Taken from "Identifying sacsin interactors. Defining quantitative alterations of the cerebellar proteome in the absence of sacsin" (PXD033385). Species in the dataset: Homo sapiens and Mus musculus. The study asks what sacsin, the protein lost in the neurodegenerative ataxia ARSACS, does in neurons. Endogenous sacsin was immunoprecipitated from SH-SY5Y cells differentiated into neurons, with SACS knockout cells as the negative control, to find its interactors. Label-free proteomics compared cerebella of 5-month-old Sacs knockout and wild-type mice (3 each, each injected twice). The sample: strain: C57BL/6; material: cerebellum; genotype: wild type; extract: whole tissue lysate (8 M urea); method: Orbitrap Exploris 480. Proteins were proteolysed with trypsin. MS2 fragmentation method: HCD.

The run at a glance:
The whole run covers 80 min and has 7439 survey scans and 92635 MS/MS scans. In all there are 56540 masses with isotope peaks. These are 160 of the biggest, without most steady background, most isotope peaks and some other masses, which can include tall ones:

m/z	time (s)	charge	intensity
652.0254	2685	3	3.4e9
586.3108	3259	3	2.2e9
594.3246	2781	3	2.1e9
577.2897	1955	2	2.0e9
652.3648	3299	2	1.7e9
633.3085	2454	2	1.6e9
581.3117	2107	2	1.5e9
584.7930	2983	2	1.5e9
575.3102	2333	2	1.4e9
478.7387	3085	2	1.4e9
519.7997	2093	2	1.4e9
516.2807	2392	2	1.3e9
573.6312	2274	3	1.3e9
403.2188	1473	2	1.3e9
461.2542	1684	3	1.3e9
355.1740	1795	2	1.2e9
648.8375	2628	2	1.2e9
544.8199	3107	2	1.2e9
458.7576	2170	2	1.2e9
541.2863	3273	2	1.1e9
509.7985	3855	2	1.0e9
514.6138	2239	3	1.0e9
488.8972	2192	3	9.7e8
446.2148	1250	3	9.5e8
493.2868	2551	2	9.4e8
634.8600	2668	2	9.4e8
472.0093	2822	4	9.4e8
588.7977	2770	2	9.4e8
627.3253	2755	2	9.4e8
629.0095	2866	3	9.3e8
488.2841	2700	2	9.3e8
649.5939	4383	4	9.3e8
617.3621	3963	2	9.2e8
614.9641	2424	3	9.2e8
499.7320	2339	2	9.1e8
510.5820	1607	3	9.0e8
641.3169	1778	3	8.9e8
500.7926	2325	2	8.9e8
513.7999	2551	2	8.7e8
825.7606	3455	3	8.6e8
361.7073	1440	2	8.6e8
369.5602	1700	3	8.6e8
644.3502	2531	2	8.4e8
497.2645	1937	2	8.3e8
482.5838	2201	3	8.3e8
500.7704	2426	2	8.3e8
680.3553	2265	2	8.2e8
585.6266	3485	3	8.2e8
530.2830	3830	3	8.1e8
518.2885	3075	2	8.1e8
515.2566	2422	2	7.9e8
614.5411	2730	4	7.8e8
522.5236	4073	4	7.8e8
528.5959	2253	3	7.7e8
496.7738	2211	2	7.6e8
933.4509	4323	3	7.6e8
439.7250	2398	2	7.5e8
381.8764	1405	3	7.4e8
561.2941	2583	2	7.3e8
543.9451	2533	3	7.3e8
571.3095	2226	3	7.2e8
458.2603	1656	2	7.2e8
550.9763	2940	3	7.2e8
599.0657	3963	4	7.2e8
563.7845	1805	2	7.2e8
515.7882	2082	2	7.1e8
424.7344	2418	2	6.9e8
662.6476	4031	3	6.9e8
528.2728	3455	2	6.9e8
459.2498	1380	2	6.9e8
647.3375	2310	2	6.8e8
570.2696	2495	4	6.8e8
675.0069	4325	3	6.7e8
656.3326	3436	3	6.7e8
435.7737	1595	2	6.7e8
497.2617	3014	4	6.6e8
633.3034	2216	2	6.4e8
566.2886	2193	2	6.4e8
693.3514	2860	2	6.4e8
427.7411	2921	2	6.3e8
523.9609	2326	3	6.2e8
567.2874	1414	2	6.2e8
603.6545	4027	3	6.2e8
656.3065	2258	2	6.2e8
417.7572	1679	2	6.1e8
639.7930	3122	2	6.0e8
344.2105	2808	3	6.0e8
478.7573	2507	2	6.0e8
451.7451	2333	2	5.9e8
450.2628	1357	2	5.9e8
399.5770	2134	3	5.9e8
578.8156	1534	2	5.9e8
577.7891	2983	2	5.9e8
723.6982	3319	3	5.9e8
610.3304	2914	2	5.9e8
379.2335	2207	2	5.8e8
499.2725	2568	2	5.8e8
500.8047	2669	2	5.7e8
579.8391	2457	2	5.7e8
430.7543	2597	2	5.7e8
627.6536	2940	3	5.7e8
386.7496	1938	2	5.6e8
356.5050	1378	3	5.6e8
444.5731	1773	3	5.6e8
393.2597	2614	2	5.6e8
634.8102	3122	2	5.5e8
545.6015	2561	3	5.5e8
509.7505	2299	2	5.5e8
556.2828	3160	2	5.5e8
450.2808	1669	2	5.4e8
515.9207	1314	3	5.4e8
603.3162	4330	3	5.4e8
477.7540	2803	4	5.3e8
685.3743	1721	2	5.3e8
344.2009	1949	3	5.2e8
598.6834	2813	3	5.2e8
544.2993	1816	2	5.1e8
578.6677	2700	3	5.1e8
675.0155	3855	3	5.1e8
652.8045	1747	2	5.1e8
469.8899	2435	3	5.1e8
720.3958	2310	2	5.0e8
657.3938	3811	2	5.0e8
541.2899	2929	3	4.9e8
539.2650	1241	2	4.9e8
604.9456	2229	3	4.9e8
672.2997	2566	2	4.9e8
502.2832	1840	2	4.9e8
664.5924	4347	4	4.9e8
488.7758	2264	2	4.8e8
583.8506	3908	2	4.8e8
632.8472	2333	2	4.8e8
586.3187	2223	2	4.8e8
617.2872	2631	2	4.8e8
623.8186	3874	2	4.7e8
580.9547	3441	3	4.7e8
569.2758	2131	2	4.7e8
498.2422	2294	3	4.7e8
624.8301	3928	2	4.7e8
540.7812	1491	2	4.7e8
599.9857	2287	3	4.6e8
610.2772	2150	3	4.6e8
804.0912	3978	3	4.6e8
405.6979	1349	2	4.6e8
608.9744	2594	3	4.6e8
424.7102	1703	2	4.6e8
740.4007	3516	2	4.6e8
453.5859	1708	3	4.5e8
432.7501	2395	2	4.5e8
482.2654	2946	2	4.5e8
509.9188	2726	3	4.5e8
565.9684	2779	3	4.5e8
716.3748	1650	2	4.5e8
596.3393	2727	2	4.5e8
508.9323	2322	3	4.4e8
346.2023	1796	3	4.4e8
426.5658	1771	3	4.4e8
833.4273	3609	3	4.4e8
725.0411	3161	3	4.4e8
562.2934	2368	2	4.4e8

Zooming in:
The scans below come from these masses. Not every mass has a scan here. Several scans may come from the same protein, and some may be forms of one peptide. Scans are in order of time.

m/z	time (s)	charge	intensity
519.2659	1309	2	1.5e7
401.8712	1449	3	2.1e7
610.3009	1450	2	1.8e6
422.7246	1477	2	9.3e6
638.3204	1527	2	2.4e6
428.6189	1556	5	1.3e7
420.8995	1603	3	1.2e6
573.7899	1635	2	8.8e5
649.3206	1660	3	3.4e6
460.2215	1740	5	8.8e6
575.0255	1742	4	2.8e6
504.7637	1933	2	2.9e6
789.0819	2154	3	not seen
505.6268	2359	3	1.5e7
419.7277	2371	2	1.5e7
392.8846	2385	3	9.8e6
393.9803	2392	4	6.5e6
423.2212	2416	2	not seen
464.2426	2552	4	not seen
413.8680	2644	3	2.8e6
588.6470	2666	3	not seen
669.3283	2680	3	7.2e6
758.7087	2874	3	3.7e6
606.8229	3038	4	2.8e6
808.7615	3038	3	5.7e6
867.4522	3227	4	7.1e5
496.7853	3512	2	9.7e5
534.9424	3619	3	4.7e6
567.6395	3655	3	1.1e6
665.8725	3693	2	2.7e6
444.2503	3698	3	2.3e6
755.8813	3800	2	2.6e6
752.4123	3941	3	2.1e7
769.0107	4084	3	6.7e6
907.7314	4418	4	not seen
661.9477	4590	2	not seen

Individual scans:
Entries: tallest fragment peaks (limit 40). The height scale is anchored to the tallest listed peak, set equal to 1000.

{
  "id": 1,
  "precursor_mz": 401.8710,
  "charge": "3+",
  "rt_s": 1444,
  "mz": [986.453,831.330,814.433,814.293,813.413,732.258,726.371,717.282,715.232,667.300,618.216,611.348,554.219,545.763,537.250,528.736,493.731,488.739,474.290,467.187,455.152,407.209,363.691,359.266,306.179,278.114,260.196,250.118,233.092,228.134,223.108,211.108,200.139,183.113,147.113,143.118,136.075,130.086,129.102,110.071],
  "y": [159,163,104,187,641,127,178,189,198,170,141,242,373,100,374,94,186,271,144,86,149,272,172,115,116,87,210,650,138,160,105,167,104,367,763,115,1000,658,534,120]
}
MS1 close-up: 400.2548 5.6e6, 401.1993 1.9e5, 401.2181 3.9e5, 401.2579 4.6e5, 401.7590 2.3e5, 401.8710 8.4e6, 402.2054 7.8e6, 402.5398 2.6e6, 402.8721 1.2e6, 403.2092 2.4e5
Putative peptide: LNYSDHDVIK 0.99
From: AP-2 complex subunit mu (Ap2m1, P84091)
Ion assignments:
147.113: y1
260.196: y2
359.266: y3
474.290: y4
611.348: y5
306.179: y5^2
726.371: y6
363.691: y6^2
813.413: y7
407.209: y7^2
488.739: y8^2
545.763: y9^2
228.134: b2
129.102: y1-H2O
130.086: y1-NH3
537.250: y9-NH3^2
211.108: b2-NH3
200.139: a2
250.118: int. NY-CO
278.114: int. NY
455.152: int. SDHD
467.187: int. DHDV
110.071: imm H
136.075: imm Y

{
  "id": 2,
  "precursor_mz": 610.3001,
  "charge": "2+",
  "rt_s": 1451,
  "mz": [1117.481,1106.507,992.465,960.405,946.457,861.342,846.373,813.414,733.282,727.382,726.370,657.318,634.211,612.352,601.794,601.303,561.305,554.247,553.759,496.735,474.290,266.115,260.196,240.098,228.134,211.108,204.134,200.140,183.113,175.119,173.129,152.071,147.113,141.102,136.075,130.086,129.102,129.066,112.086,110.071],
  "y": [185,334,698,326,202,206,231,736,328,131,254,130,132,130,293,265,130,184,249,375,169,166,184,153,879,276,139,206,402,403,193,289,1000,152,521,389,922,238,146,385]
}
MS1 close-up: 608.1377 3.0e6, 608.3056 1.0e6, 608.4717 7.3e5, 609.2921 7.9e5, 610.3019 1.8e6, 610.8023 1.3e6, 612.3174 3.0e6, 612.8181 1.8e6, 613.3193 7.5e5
Putative peptide: none found

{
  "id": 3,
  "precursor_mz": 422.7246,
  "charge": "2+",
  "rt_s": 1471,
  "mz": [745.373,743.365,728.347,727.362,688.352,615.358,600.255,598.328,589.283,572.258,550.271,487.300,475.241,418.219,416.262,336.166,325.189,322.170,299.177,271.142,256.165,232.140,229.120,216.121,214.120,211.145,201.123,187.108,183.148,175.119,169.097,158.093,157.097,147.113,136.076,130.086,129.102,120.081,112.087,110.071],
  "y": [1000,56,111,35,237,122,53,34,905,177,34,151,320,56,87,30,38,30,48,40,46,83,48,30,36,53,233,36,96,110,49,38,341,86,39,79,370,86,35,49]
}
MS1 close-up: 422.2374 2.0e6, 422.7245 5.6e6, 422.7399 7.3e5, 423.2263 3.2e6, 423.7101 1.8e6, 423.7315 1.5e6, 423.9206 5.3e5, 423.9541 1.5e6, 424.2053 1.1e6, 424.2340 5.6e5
Putative peptide: VGSFHAAR 0.85; or another sequence or form 0.15
From: Vitamin K-dependent protein S (Pros1, Q08761)
Ion assignments:
175.119: y1
688.352: y6
745.373: y7
157.097: b2
158.093: y1-NH3
336.166: y6-NH3^2
727.362: y7-H2O
728.347: y7-NH3
129.102: a2
110.071: imm H
112.087: imm R-NH3
120.081: imm F

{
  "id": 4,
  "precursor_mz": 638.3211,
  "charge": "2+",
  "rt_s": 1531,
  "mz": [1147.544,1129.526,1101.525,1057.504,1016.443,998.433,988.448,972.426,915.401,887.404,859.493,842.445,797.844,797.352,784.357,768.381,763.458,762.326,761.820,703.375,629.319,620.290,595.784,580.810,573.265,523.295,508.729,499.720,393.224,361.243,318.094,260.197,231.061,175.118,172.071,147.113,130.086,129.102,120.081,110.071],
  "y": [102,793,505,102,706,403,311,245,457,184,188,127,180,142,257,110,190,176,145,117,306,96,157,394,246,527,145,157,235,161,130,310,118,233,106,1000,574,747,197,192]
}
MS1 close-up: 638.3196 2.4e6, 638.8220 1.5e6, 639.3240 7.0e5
Putative peptide: DDSVRPNMTLK 0.99
From: Intermembrane lipid transfer protein VPS13C (Vps13c, Q8BX70)
Ion assignments:
147.113: y1
260.197: y2
361.243: y3
703.375: y6
859.493: y7
523.295: y9^2
580.810: y10^2
231.061: b2
318.094: b3
573.265: b5
784.357: b7
915.401: b8
1016.443: b9
508.729: b9^2
1129.526: b10
129.102: y1-H2O
130.086: y1-NH3
842.445: y7-NH3
998.433: b9-H2O
499.720: b9-H2O^2
887.404: a8
988.448: a9
629.319: precursor-H2O^2

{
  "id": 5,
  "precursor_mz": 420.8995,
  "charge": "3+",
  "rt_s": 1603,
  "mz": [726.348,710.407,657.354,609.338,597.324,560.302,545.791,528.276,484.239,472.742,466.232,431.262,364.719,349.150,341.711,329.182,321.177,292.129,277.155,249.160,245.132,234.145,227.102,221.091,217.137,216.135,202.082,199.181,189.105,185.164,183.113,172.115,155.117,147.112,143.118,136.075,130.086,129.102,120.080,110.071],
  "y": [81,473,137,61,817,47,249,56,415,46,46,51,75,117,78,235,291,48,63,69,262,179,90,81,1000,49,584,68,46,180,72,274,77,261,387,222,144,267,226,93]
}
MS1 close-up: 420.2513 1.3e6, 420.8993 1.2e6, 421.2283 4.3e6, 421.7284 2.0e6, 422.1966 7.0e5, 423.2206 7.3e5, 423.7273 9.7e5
Putative peptide: GIFRVHQFEK 0.90
From: Serine--tRNA ligase, cytoplasmic (Sars1, P26638)
Ion assignments:
147.112: y1
545.791: y8^2
710.407: b6
129.102: y1-H2O
130.086: y1-NH3
143.118: a2
110.071: imm H
120.080: imm F

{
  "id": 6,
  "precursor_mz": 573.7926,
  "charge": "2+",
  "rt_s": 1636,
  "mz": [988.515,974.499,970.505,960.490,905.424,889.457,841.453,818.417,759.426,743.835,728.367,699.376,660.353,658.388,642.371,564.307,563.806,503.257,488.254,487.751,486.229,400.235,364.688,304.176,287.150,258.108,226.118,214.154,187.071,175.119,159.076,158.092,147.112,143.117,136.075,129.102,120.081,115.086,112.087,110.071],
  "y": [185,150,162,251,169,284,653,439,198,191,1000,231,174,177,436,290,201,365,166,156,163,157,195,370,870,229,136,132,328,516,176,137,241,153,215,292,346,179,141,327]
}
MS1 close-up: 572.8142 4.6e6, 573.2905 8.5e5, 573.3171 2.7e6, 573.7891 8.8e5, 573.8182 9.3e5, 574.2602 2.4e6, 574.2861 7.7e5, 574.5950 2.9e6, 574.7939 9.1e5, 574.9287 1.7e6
Putative peptide: NGSQVDAVLDK selected as M+1 0.75; or another sequence or form 0.25
From: Intermembrane lipid transfer protein VPS13C (Vps13c, Q8BX70), if the peptide is right
Ion assignments:
147.112: y1
660.353: y6
759.426: y7
486.229: b5
129.102: y1-H2O

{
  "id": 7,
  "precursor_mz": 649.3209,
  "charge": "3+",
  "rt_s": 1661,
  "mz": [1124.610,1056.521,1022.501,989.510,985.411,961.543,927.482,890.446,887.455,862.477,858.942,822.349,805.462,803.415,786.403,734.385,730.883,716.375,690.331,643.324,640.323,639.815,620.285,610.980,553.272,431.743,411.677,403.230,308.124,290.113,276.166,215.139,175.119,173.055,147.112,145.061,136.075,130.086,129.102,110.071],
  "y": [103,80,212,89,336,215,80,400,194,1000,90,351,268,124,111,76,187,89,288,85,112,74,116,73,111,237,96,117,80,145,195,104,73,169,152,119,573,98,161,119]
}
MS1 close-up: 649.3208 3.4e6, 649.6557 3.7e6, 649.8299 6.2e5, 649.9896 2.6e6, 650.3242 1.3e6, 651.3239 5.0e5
Putative peptide: DGGGAQHAQYVGPYRLEK 0.90
From: Serine/threonine-protein kinase BRSK2 (Brsk2, Q69Z98)
Ion assignments:
147.112: y1
805.462: y6
403.230: y6^2
862.477: y7
431.743: y7^2
961.543: y8
1124.610: y9
730.883: y12^2
858.942: y15^2
887.455: y16^2
610.980: y17^3
173.055: b2
822.349: b9
411.677: b9^2
985.411: b10
129.102: y1-H2O
130.086: y1-NH3
786.403: y13-NH3^2
145.061: a2
643.324: precursor-H2O^3
110.071: imm H
136.075: imm Y

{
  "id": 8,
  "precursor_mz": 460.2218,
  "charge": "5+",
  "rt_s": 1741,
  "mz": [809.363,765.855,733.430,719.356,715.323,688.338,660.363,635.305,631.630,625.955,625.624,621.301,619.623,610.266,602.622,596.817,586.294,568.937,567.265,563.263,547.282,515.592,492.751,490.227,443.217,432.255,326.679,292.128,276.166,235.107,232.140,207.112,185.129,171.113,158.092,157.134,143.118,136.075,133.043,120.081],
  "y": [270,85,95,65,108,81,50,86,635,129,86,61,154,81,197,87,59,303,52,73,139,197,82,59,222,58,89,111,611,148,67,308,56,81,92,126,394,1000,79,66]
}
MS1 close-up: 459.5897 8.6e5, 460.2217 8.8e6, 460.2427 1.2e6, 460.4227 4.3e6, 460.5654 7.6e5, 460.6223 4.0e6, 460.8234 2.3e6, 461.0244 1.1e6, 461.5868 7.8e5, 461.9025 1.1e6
Putative peptide: YAGLSTC[Carbamidomethyl]FRQEVGSHGRDTR 0.99
From: Serine--tRNA ligase, cytoplasmic (Sars1, P26638)
Ion assignments:
276.166: y2
443.217: y8^2
492.751: y9^2
621.301: y11^2
515.592: y13^3
568.937: y14^3
602.622: y15^3
631.630: y16^3
688.338: y18^3
235.107: b2
292.128: b3
158.092: y1-NH3
207.112: a2
143.118: int. GL-CO
171.113: int. GL
120.081: imm F
133.043: imm C(cam)
136.075: imm Y

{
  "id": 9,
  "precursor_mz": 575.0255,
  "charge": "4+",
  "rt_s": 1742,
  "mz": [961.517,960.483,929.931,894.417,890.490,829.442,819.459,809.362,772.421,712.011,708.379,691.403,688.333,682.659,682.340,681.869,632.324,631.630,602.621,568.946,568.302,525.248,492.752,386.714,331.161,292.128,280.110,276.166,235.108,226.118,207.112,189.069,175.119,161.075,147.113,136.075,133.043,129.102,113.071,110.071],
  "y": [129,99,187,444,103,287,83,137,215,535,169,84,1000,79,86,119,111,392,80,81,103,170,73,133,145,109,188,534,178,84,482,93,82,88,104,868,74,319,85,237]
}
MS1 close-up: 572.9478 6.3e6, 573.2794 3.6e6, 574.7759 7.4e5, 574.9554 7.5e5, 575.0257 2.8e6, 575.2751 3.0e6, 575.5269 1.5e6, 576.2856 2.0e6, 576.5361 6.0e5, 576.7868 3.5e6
Same neutral mass as scan 8, in a different charge state and at about the same time. The peaks in common include scan 8's b2, b3, y2, y9^2, y15^3, y16^3 and y18^3.
Putative peptide: YAGLSTC[Carbamidomethyl]FRQEVGSHGRDTR 0.90
From: Serine--tRNA ligase, cytoplasmic (Sars1, P26638)
Ion assignments:
175.119: y1
276.166: y2
492.752: y9^2
602.621: y15^3
631.630: y16^3
688.333: y18^3
712.011: y19^3
235.108: b2
292.128: b3
894.417: y15-H2O^2
207.112: a2
110.071: imm H
133.043: imm C(cam)
136.075: imm Y

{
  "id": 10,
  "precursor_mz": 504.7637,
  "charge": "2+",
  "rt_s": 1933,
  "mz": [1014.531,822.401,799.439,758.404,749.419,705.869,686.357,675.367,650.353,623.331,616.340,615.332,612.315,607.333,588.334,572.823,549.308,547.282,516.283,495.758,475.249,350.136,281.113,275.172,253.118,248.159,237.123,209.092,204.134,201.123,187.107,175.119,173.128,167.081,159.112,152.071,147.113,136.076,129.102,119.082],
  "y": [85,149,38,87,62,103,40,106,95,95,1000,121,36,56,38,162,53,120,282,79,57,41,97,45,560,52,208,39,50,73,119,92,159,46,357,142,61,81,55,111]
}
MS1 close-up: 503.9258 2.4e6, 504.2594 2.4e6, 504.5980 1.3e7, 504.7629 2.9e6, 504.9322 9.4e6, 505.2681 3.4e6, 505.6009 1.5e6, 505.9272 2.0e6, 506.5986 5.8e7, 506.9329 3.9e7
Putative peptide: QMVTGLMTK 0.90
From: Mitoguardin 2 (Miga2, Q8BK03)
Ion assignments:
147.113: y1
248.159: y2
549.308: y5
650.353: y6
749.419: y7
129.102: y1-H2O
612.315: b6-H2O
495.758: precursor-H2O^2
Further peaks fit a co-eluting peptide: SVM[Oxidation]SLAEAGK, 2+, precursor 504.75. Ions: b2 187.107, y2 204.134, y3 275.172, y5 475.249, y6 588.334, y7 675.367, y8 822.401

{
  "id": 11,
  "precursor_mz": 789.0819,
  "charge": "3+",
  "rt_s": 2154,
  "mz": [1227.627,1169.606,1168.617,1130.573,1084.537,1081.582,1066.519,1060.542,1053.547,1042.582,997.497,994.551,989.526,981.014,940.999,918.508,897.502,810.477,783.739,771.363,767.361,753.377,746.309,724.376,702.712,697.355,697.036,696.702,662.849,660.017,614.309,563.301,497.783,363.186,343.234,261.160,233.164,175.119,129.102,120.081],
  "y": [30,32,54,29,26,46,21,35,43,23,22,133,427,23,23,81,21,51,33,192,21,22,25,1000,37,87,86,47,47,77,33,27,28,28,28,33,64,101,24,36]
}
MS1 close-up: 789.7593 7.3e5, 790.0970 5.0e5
Putative peptide: GRPALASQESSLSSPSPSSPVPVK 0.90
From: ubiquitinyl hydrolase 1 (Usp31, E9Q6Y8)
Ion assignments:
343.234: y3
810.477: y8
897.502: y9
994.551: y10
497.783: y10^2
1081.582: y11
1168.617: y12
997.497: b10
1084.537: b11
1060.542: b22^2
129.102: y1-H2O
1066.519: b11-H2O

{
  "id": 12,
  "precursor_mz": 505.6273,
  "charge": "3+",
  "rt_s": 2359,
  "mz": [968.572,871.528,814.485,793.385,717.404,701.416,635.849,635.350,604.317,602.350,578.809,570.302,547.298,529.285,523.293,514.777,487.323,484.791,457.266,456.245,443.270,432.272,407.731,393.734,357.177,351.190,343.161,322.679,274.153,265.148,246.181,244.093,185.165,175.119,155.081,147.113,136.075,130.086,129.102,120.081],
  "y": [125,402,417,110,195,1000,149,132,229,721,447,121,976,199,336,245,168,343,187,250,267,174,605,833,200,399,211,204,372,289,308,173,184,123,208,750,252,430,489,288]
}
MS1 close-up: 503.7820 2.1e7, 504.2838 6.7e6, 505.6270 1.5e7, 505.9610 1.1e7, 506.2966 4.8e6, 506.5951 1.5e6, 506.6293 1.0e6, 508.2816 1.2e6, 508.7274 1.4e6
Putative peptide: RFKDPGLVDQLVK 0.99
From: Serine--tRNA ligase, cytoplasmic (Sars1, P26638)
Ion assignments:
147.113: y1
246.181: y2
487.323: y4
602.350: y5
701.416: y6
871.528: y8
968.572: y9
484.791: y9^2
432.272: b3
547.298: b4
274.153: b4^2
322.679: b5^2
351.190: b6^2
407.731: b7^2
457.266: b8^2
514.777: b9^2
578.809: b10^2
635.350: b11^2
129.102: y1-H2O
130.086: y1-NH3
529.285: b4-H2O
265.148: b4-H2O^2
155.081: int. PG
244.093: int. DQ
343.161: int. VDQ
357.177: int. DQL
456.245: int. LVDQ
120.081: imm F
635.849: b11^2 iso1

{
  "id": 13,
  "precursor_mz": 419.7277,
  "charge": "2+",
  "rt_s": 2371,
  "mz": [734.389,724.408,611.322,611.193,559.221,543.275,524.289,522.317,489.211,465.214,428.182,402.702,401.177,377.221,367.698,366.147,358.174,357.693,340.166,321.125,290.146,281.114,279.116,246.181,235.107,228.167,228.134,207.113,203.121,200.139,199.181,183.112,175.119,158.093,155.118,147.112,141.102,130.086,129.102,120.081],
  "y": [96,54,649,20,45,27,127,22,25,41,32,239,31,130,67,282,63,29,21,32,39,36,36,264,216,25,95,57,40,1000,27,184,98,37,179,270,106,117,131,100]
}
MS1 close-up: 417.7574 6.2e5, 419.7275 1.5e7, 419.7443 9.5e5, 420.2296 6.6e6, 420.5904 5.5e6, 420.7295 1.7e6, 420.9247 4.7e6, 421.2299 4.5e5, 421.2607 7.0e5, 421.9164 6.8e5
Putative peptide: NISFMVK 0.99
From: Disintegrin and metalloproteinase domain-containing protein 10 (Adam10, O35598)
Ion assignments:
147.112: y1
246.181: y2
377.221: y3
524.289: y4
611.322: y5
724.408: y6
228.134: b2
129.102: y1-H2O
130.086: y1-NH3
200.139: a2
207.113: int. SF-CO
235.107: int. SF
279.116: int. FM
366.147: int. SFM
465.214: int. SFMV
120.081: imm F

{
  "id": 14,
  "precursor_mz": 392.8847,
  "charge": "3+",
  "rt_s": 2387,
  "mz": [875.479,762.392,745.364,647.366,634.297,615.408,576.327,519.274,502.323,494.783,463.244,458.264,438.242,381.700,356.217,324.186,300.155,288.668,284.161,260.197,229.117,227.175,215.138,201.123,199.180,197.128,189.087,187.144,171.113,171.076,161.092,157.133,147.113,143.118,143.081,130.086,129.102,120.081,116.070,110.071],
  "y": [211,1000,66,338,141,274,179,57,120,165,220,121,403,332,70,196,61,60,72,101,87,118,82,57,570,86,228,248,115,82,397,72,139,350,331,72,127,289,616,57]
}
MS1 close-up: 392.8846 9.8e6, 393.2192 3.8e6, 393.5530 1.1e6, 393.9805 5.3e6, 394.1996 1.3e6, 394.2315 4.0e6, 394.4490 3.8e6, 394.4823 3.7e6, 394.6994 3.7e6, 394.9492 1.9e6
Putative peptide: STLIDALC[Carbamidomethyl]RK 0.99
From: Tripeptidyl-peptidase 2 (Tpp2, Q64514)
Ion assignments:
147.113: y1
463.244: y3
576.327: y4
288.668: y4^2
647.366: y5
324.186: y5^2
762.392: y6
381.700: y6^2
875.479: y7
438.242: y7^2
494.783: y8^2
189.087: b2
129.102: y1-H2O
130.086: y1-NH3
745.364: y6-NH3
171.076: b2-H2O
284.161: b3-H2O
161.092: a2
187.144: int. TL-CO
197.128: int. TL-H2O
199.180: int. LI-CO
201.123: int. ID-CO
215.138: int. TL
227.175: int. LI
229.117: int. ID
300.155: int. IDA

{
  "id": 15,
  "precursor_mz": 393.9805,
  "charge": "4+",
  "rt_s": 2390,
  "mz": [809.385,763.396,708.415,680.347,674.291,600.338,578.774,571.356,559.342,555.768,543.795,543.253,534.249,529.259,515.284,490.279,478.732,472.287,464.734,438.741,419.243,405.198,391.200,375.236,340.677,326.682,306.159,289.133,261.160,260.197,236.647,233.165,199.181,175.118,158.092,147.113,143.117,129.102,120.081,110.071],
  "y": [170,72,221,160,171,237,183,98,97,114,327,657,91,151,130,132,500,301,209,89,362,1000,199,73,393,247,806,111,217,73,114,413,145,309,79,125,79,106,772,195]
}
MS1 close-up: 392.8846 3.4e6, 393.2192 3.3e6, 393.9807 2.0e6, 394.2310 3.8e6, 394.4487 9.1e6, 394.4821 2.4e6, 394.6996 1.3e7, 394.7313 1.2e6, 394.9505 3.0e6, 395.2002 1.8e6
Putative peptide: IFILGPSHHVPLSR 0.99
From: Protein MEMO1 (Memo1, Q91VH6)
Ion assignments:
175.118: y1
375.236: y3
472.287: y4
236.647: y4^2
571.356: y5
708.415: y6
515.284: y9^2
543.795: y10^2
600.338: y11^2
261.160: b2
158.092: y1-NH3
233.165: a2
110.071: imm H
120.081: imm F
Further peaks fit a co-eluting peptide: SRLGEHEFEALMR, 4+, precursor 394.45. Ions: y2 306.159, y3 419.243, y4 490.279, b6 680.347, b7 809.385

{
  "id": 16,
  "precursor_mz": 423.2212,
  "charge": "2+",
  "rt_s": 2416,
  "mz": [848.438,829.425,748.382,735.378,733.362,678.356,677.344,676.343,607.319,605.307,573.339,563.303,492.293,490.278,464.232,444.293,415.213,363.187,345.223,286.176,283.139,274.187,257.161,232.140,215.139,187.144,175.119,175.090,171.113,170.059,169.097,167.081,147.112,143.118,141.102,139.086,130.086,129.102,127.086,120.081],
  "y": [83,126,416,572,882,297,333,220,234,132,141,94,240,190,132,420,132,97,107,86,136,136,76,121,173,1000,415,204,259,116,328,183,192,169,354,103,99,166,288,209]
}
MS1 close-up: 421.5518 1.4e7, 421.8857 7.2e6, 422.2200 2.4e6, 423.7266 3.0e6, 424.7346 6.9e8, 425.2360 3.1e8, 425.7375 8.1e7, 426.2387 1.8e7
Putative peptide: PANVTSEK 0.99
From: 3-hydroxyacyl-CoA dehydrogenase type-2 (Hsd17b10, O08756)
Ion assignments:
147.112: y1
363.187: y3
464.232: y4
563.303: y5
677.344: y6
748.382: y7
169.097: b2
283.139: b3
129.102: y1-H2O
130.086: y1-NH3
141.102: a2

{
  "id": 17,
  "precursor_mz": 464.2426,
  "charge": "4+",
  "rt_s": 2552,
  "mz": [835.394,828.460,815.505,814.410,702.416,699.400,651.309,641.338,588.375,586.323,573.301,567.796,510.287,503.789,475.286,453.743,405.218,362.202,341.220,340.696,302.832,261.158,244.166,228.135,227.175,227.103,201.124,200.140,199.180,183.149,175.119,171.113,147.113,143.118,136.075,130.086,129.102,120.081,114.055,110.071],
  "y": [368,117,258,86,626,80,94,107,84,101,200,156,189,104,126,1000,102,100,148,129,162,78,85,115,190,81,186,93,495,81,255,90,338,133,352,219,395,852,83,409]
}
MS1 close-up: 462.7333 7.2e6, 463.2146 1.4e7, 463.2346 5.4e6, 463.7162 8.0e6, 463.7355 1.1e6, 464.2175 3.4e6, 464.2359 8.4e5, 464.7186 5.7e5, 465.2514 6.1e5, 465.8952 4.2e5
Putative peptide: STRVEFDLPEYSVRR 0.99
From: Sorting nexin-30 (Snx30, Q8CE50)
Ion assignments:
175.119: y1
340.696: y5^2
405.218: y6^2
453.743: y7^2
302.832: y7^3
510.287: y8^2
567.796: y9^2
641.338: y10^2
573.301: b5
835.394: b7
227.103: int. PE
120.081: imm F
136.075: imm Y

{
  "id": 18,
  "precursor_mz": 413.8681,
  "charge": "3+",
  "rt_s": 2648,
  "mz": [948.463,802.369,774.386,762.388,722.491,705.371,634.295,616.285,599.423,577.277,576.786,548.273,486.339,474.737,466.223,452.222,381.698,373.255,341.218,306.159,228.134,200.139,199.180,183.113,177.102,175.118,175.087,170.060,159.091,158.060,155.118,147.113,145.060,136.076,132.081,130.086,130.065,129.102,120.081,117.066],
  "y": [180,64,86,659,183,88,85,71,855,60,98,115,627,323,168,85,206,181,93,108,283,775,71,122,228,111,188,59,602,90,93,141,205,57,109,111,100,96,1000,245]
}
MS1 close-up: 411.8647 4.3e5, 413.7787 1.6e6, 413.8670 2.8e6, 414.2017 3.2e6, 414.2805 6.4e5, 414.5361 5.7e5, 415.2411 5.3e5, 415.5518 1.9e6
Putative peptide: SGFWGWRTDK 0.99
From: Ankyrin repeat domain-containing protein 13A (Ankrd13a, Q80UP5)
Ion assignments:
147.113: y1
705.371: y5
762.388: y6
381.698: y6^2
948.463: y7
474.737: y7^2
548.273: y8^2
576.786: y9^2
145.060: b2
129.102: y1-H2O
130.086: y1-NH3
466.223: y7-NH3^2
117.066: a2
120.081: imm F
159.091: imm W
Further peaks fit a co-eluting peptide: NLILVVR, 2+, precursor 413.78. Ions: y1 175.118, b2 228.134, b3 341.218, y3 373.255, y4 486.339, y5 599.423

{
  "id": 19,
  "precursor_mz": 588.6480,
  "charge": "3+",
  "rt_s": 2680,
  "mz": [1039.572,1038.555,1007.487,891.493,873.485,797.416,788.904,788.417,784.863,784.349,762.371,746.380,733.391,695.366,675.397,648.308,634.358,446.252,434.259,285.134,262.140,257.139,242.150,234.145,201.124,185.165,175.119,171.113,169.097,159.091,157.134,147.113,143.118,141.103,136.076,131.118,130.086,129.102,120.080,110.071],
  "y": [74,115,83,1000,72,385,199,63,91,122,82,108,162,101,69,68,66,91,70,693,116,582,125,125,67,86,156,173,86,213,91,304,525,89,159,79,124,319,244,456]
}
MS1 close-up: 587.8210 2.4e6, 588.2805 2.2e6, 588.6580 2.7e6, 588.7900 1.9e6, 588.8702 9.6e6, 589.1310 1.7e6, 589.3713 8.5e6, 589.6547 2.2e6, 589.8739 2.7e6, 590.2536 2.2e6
Putative peptide: GLQERFQTEIQTVSK 0.90
From: Aspartate--tRNA ligase, cytoplasmic (Dars1, Q922B2)
Ion assignments:
147.113: y1
234.145: y2
434.259: y4
675.397: y6
733.391: y12^2
797.416: y13^2
171.113: b2
129.102: y1-H2O
130.086: y1-NH3
788.417: y13-H2O^2
788.904: y13-NH3^2
143.118: a2
120.080: imm F

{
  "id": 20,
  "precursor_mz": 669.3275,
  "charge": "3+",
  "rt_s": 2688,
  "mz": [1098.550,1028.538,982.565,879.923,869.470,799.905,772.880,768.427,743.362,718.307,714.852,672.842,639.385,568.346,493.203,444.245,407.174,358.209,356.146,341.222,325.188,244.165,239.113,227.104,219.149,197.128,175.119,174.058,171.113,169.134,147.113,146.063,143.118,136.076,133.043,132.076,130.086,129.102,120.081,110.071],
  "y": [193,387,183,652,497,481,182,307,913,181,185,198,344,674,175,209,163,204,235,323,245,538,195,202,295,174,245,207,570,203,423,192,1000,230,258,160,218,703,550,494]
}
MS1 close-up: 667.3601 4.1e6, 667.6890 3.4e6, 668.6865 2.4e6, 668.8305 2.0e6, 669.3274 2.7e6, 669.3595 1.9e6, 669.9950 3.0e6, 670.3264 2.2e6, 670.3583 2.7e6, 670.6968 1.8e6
Putative peptide: VFC[Carbamidomethyl]IGPVFRAEDSNTHR selected as M+1 0.90
From: Aspartate--tRNA ligase, cytoplasmic (Dars1, Q922B2)
Ion assignments:
175.119: y1
714.852: y12^2
743.362: y13^2
799.905: y14^2
879.923: y15^2
407.174: b3
219.149: a2
110.071: imm H
120.081: imm F
133.043: imm C(cam)

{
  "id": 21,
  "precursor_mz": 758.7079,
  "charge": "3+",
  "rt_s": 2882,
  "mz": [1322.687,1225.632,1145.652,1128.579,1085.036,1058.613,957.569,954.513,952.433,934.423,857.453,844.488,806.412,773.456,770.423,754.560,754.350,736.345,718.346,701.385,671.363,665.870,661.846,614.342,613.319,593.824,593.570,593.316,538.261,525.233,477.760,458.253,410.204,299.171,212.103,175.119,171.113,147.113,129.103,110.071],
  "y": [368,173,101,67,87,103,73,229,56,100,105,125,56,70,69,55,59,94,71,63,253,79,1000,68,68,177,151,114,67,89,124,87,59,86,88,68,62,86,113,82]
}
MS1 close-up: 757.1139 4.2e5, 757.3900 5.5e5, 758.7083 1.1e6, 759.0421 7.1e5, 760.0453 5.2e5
Putative peptide: ESPAGTPNPTPPSSPSVGGVPWR 0.99
From: Serine/threonine-protein kinase BRSK2 (Brsk2, Q69Z98)
Ion assignments:
175.119: y1
458.253: y3
614.342: y5
671.363: y6
770.423: y7
857.453: y8
954.513: y9
477.760: y9^2
1128.579: y11
1225.632: y12
613.319: y12^2
1322.687: y13
661.846: y13^2
952.433: b10
525.233: b6-H2O
934.423: b10-H2O
212.103: int. PN
410.204: int. TPNP
538.261: int. PAGTPN

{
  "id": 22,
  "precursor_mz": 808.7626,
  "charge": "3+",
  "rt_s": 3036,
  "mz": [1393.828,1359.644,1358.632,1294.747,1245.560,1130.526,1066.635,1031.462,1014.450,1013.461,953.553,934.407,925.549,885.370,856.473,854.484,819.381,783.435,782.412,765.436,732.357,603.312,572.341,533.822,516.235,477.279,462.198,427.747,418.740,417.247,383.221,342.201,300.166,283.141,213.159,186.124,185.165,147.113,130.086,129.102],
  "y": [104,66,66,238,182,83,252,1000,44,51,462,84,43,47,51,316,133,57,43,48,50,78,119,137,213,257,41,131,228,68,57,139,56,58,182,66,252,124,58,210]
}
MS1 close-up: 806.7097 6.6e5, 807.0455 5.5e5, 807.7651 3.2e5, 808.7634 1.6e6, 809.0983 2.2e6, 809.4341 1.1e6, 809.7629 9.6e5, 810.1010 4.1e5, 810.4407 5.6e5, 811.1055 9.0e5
Putative peptide: RLVGQGATAVLLDVPDSEGEAQAK 0.99
From: a variant or close relative of 3-hydroxyacyl-CoA dehydrogenase type-2 (Hsd17b10, O08756)
Ion assignments:
147.113: y1
417.247: y4
603.312: y6
732.357: y7
819.381: y8
934.407: y9
1031.462: y10
516.235: y10^2
1130.526: y11
1245.560: y12
1358.632: y13
854.484: b9
427.747: b9^2
953.553: b10
477.279: b10^2
1066.635: b11
533.822: b11^2
1294.747: b13
1393.828: b14
129.102: y1-H2O
130.086: y1-NH3
1013.461: y10-H2O
1014.450: y10-NH3
765.436: b8-H2O
383.221: b8-H2O^2
418.740: b9-H2O^2
185.165: int. LV-CO
213.159: int. LV
342.201: int. LLD
1359.644: y13 iso1

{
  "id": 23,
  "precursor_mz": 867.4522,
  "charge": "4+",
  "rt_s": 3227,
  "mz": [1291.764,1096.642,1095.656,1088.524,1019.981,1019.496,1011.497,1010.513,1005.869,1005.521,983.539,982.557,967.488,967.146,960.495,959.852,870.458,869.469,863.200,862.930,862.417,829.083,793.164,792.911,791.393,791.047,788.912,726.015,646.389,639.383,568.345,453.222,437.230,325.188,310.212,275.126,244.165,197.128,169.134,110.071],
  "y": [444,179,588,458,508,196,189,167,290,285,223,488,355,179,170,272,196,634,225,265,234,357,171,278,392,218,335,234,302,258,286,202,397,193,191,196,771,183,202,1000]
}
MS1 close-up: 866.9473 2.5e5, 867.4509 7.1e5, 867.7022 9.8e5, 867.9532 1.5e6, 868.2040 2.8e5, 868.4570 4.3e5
Putative peptide: none found

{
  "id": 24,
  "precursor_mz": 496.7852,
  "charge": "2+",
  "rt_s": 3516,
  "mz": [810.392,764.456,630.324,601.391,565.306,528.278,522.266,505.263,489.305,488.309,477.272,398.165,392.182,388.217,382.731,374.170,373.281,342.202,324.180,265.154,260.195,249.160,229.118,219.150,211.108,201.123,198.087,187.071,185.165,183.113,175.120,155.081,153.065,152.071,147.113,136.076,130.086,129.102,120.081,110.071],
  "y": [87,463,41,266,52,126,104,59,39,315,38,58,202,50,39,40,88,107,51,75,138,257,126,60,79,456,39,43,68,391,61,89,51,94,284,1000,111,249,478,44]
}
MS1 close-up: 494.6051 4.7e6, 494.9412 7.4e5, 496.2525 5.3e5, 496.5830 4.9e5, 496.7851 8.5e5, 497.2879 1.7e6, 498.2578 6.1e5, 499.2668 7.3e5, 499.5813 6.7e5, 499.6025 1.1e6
Putative peptide: EVYLDLLK 0.99
From: TOM1-like protein 1 (Tom1l1, Q923U0)
Ion assignments:
147.113: y1
260.195: y2
373.281: y3
488.309: y4
601.391: y5
764.456: y6
382.731: y6^2
229.118: b2
392.182: b3
505.263: b4
129.102: y1-H2O
130.086: y1-NH3
211.108: b2-H2O
374.170: b3-H2O
201.123: a2
477.272: a4
342.202: int. LDL
136.076: imm Y

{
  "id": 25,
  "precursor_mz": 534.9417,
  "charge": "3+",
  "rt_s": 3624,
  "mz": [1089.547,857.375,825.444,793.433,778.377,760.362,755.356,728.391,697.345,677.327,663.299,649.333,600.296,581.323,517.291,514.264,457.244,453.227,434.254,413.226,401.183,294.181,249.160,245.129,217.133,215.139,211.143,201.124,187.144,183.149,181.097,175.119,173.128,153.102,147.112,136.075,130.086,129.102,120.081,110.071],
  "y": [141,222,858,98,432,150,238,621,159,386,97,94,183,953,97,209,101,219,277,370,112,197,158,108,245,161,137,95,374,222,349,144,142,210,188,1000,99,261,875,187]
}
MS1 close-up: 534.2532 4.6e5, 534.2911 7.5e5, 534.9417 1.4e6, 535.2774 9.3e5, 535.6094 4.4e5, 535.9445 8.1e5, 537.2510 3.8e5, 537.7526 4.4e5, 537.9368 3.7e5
Putative peptide: GYT[Dehydrated]PIYTPFFMRK 0.80; or another sequence or form 0.20
From: Serine--tRNA ligase, cytoplasmic (Sars1, P26638), if the peptide is right
Ion assignments:
147.112: y1
434.254: y3
581.323: y4
728.391: y5
825.444: y6
413.226: y6^2
1089.547: y8
401.183: b4
514.264: b5
677.327: b6
778.377: b7
129.102: y1-H2O
130.086: y1-NH3
760.362: b7-H2O
649.333: a6
153.102: int. T[Dehydrated]P-CO
181.097: int. T[Dehydrated]P
183.149: int. PI-CO
211.143: int. PI
217.133: int. PF-CO
245.129: int. PF
294.181: int. T[Dehydrated]PI
457.244: int. YT[Dehydrated]PI
120.081: imm F
136.075: imm Y

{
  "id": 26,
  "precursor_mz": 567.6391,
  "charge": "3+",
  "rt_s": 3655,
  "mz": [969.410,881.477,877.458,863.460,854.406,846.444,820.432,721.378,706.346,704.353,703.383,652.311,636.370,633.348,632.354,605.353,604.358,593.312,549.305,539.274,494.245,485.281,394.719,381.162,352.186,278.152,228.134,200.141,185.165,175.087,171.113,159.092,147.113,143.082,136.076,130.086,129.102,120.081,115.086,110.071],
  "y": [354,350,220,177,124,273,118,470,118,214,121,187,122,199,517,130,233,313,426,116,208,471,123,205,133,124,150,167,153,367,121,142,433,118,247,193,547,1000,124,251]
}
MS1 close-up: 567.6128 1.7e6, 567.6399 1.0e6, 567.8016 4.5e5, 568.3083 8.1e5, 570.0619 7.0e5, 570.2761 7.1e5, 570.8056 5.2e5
Putative peptide: IPTPLNTSGVQVICMK 0.99
From: AP-2 complex subunit mu (Ap2m1, P84091)
Ion assignments:
147.113: y1
278.152: y2
381.162: y3
494.245: y4
593.312: y5
721.378: y6
820.432: y7
877.458: y8
636.370: b6
881.477: b9
129.102: y1-H2O
130.086: y1-NH3
704.353: y6-NH3
863.460: b9-H2O

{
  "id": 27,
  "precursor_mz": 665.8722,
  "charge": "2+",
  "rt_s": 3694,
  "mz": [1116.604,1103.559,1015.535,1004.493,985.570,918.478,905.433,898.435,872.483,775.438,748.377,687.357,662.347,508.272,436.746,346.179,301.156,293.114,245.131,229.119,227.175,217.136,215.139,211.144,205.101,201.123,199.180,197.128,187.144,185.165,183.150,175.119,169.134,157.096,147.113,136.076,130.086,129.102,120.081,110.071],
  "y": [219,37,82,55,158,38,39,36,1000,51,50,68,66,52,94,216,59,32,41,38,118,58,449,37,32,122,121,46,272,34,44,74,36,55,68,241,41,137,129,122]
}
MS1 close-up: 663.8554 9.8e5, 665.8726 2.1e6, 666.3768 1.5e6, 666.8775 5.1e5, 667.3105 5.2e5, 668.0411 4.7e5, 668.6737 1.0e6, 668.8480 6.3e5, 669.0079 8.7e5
Putative peptide: TLMLPLTEGSLR 0.99
From: Mitoguardin 2 (Miga2, Q8BK03)
Ion assignments:
175.119: y1
662.347: y6
775.438: y7
872.483: y8
436.746: y8^2
985.570: y9
1116.604: y10
215.139: b2
346.179: b3
197.128: b2-H2O
187.144: a2
183.150: int. LP-CO
201.123: int. SL
211.144: int. LP
217.136: int. LM-CO
245.131: int. LM

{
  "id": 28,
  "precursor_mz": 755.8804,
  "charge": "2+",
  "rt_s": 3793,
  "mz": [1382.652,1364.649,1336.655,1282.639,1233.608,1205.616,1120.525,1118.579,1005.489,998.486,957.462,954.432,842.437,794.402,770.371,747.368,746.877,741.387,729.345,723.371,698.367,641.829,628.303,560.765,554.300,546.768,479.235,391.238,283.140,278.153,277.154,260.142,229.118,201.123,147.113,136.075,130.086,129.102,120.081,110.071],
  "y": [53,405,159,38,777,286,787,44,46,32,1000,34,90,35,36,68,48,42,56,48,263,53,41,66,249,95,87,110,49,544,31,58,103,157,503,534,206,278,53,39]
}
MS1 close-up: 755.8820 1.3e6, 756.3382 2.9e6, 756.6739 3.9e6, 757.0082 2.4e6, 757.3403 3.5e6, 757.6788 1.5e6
Putative peptide: DLAGRDLTDYLMK 0.99
From: Actin, cytoplasmic 2 (Actg1, P63260) (or a close relative)
Ion assignments:
147.113: y1
278.153: y2
391.238: y3
554.300: y4
770.371: y6
998.486: y8
1282.639: y11
641.829: y11^2
698.367: y12^2
229.118: b2
628.303: b6
741.387: b7
842.437: b8
957.462: b9
479.235: b9^2
1120.525: b10
560.765: b10^2
1233.608: b11
1364.649: b12
129.102: y1-H2O
130.086: y1-NH3
260.142: y2-H2O
723.371: b7-H2O
201.123: a2
1205.616: a11
1336.655: a12
746.877: precursor-H2O^2
747.368: precursor-NH3^2
277.154: int. YL
136.075: imm Y

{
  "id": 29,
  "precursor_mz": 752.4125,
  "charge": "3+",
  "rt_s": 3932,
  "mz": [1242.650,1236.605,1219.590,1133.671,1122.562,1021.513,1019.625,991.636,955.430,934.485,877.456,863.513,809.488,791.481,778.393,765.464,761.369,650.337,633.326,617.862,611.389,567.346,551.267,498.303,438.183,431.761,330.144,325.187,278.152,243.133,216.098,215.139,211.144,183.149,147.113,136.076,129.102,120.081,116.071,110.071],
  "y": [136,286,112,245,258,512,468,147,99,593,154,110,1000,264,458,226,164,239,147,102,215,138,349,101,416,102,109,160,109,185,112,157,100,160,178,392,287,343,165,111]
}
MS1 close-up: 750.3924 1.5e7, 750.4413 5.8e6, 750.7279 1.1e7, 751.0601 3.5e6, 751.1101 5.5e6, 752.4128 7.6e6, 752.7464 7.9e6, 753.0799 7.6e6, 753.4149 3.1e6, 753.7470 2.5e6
Putative peptide: IEVRIPTPLNTSGVQVIC[Carbamidomethyl]MK 0.99
From: AP-2 complex subunit mu (Ap2m1, P84091)
Ion assignments:
147.113: y1
278.152: y2
438.183: y3
551.267: y4
650.337: y5
778.393: y6
877.456: y7
934.485: y8
1021.513: y9
1122.562: y10
1236.605: y11
243.133: b2
498.303: b4
611.389: b5
809.488: b7
1019.625: b9
1133.671: b10
617.862: b11^2
129.102: y1-H2O
761.369: y6-NH3
1219.590: y11-NH3
791.481: b7-H2O
215.139: a2
183.149: int. IP-CO
211.144: int. IP
216.098: int. NT
325.187: int. PLN

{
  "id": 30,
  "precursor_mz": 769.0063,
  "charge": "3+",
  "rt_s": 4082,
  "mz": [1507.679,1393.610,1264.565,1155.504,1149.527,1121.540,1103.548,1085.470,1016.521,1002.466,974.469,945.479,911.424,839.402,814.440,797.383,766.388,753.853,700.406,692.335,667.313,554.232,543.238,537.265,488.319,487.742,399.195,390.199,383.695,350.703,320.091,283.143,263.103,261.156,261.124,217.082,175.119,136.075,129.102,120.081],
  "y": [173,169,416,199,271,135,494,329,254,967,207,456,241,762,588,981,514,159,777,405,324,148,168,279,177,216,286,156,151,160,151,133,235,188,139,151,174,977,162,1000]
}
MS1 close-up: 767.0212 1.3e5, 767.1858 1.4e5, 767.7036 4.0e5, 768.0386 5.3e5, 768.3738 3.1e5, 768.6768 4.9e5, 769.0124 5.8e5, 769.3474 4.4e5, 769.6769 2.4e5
Putative peptide: SGYRIDFYFDENPYFENK selected as M+1 0.80; or SGYRIDFYFDEN[Deamidated]PYFENK 0.10
Either deamidation, or the instrument picked a heavier isotope.
From: Protein SET (Set, Q9EQU5) (or a close relative)
Ion assignments for the leading candidate:
261.156: y2
390.199: y3
537.265: y4
797.383: y6
399.195: y6^2
911.424: y7
1155.504: y9
692.335: b6
839.402: b7
1002.466: b8
1149.527: b9
1264.565: b10
1393.610: b11
129.102: y1-H2O
974.469: a8
1121.540: a9
261.124: int. PY
263.103: int. DF
120.081: imm F
136.075: imm Y

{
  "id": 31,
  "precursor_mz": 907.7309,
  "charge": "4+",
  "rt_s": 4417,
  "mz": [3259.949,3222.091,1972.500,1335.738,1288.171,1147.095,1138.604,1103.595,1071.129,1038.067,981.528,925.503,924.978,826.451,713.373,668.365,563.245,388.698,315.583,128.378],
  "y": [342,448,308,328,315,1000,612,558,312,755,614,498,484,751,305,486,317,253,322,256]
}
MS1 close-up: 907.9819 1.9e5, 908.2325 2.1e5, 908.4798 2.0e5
Putative peptide: YRRNELFLDVLESVNLLMSPQGQVLSAHVSGR 0.90
From: AP-2 complex subunit mu (Ap2m1, P84091)
Ion assignments:
713.373: y7
826.451: y8
1335.738: y13
668.365: y13^2
924.978: b15^2
981.528: b16^2
1038.067: b17^2
1103.595: b18^2
1147.095: b19^2
1288.171: b22^2
1138.604: b19-NH3^2

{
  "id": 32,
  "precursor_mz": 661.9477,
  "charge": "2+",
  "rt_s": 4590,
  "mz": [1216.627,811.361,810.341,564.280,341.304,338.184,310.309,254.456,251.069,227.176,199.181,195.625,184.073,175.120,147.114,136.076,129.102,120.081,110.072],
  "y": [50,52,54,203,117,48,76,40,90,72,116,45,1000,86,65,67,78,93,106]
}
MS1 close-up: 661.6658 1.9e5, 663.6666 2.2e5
Putative peptide: unidentified

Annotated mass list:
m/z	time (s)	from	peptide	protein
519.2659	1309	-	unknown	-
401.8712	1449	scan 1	LNYSDHDVIK	Ap2m1
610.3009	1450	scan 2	unknown	-
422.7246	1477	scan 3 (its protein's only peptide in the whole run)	VGSFHAAR	Pros1 (rests on one peptide)
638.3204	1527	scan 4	DDSVRPNMTLK	Vps13c
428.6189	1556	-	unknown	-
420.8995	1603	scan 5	GIFRVHQFEK	Sars1
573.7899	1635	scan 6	NGSQVDAVLDK selected as M+1 (uncertain)	Vps13c, if the peptide is right
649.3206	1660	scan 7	DGGGAQHAQYVGPYRLEK	Brsk2
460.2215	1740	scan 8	YAGLSTC[Carbamidomethyl]FRQEVGSHGRDTR	Sars1
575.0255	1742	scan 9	YAGLSTC[Carbamidomethyl]FRQEVGSHGRDTR	Sars1
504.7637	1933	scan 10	QMVTGLMTK	Miga2
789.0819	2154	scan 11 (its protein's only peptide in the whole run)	GRPALASQESSLSSPSPSSPVPVK	Usp31 (rests on one peptide)
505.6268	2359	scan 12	RFKDPGLVDQLVK	Sars1
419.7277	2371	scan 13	NISFMVK	Adam10
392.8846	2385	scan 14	STLIDALC[Carbamidomethyl]RK	Tpp2
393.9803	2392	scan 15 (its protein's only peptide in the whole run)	IFILGPSHHVPLSR	Memo1 (rests on one peptide)
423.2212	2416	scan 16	PANVTSEK	Hsd17b10
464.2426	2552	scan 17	STRVEFDLPEYSVRR	Snx30
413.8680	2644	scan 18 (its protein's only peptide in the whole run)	SGFWGWRTDK	Ankrd13a (rests on one peptide)
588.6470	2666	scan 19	GLQERFQTEIQTVSK	Dars1
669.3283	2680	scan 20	VFC[Carbamidomethyl]IGPVFRAEDSNTHR selected as M+1	Dars1
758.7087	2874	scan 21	ESPAGTPNPTPPSSPSVGGVPWR	Brsk2
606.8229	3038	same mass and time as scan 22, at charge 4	RLVGQGATAVLLDVPDSEGEAQAK	a variant or close relative of Hsd17b10
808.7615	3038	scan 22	RLVGQGATAVLLDVPDSEGEAQAK	a variant or close relative of Hsd17b10
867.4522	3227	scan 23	unknown	-
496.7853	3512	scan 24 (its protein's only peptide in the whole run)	EVYLDLLK	Tom1l1 (rests on one peptide)
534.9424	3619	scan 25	GYT[Dehydrated]PIYTPFFMRK (uncertain)	Sars1, if the peptide is right
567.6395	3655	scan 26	IPTPLNTSGVQVICMK	Ap2m1
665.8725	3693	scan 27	TLMLPLTEGSLR	Miga2
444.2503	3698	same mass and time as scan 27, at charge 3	TLMLPLTEGSLR	Miga2
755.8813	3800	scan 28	DLAGRDLTDYLMK	Actg1 (or a close relative)
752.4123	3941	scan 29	IEVRIPTPLNTSGVQVIC[Carbamidomethyl]MK	Ap2m1
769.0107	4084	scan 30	SGYRIDFYFDENPYFENK selected as M+1 (uncertain)	Set (or a close relative)
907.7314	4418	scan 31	YRRNELFLDVLESVNLLMSPQGQVLSAHVSGR	Ap2m1
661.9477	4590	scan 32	unknown	-

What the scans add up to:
- Scans 1, 26, 29 and 31: 4 peptides of AP-2 complex subunit mu (Ap2m1, P84091). These scans cover residues 168-199, 320-339 and 411-420 of its 435 residues.
- Scans 5, 8, 9 and 12: 3 peptides of Serine--tRNA ligase, cytoplasmic (Sars1, P26638). These scans cover residues 26-38 and 294-323 of its 512 residues. Scan 25 may belong here too.
- Scans 7 and 21: 2 peptides of Serine/threonine-protein kinase BRSK2 (Brsk2, Q69Z98). These scans cover residues 7-24 and 455-477 of its 735 residues.
- Scans 10 and 27: 2 peptides of Mitoguardin 2 (Miga2, Q8BK03). These scans cover residues 267-278 and 379-387 of its 593 residues.
- Scans 16 and 22: 2 peptides of 3-hydroxyacyl-CoA dehydrogenase type-2 (Hsd17b10, O08756) or of its close relatives.
- Scans 19 and 20: 2 peptides of Aspartate--tRNA ligase, cytoplasmic (Dars1, Q922B2). These scans cover residues 265-281 and 316-330 of its 501 residues.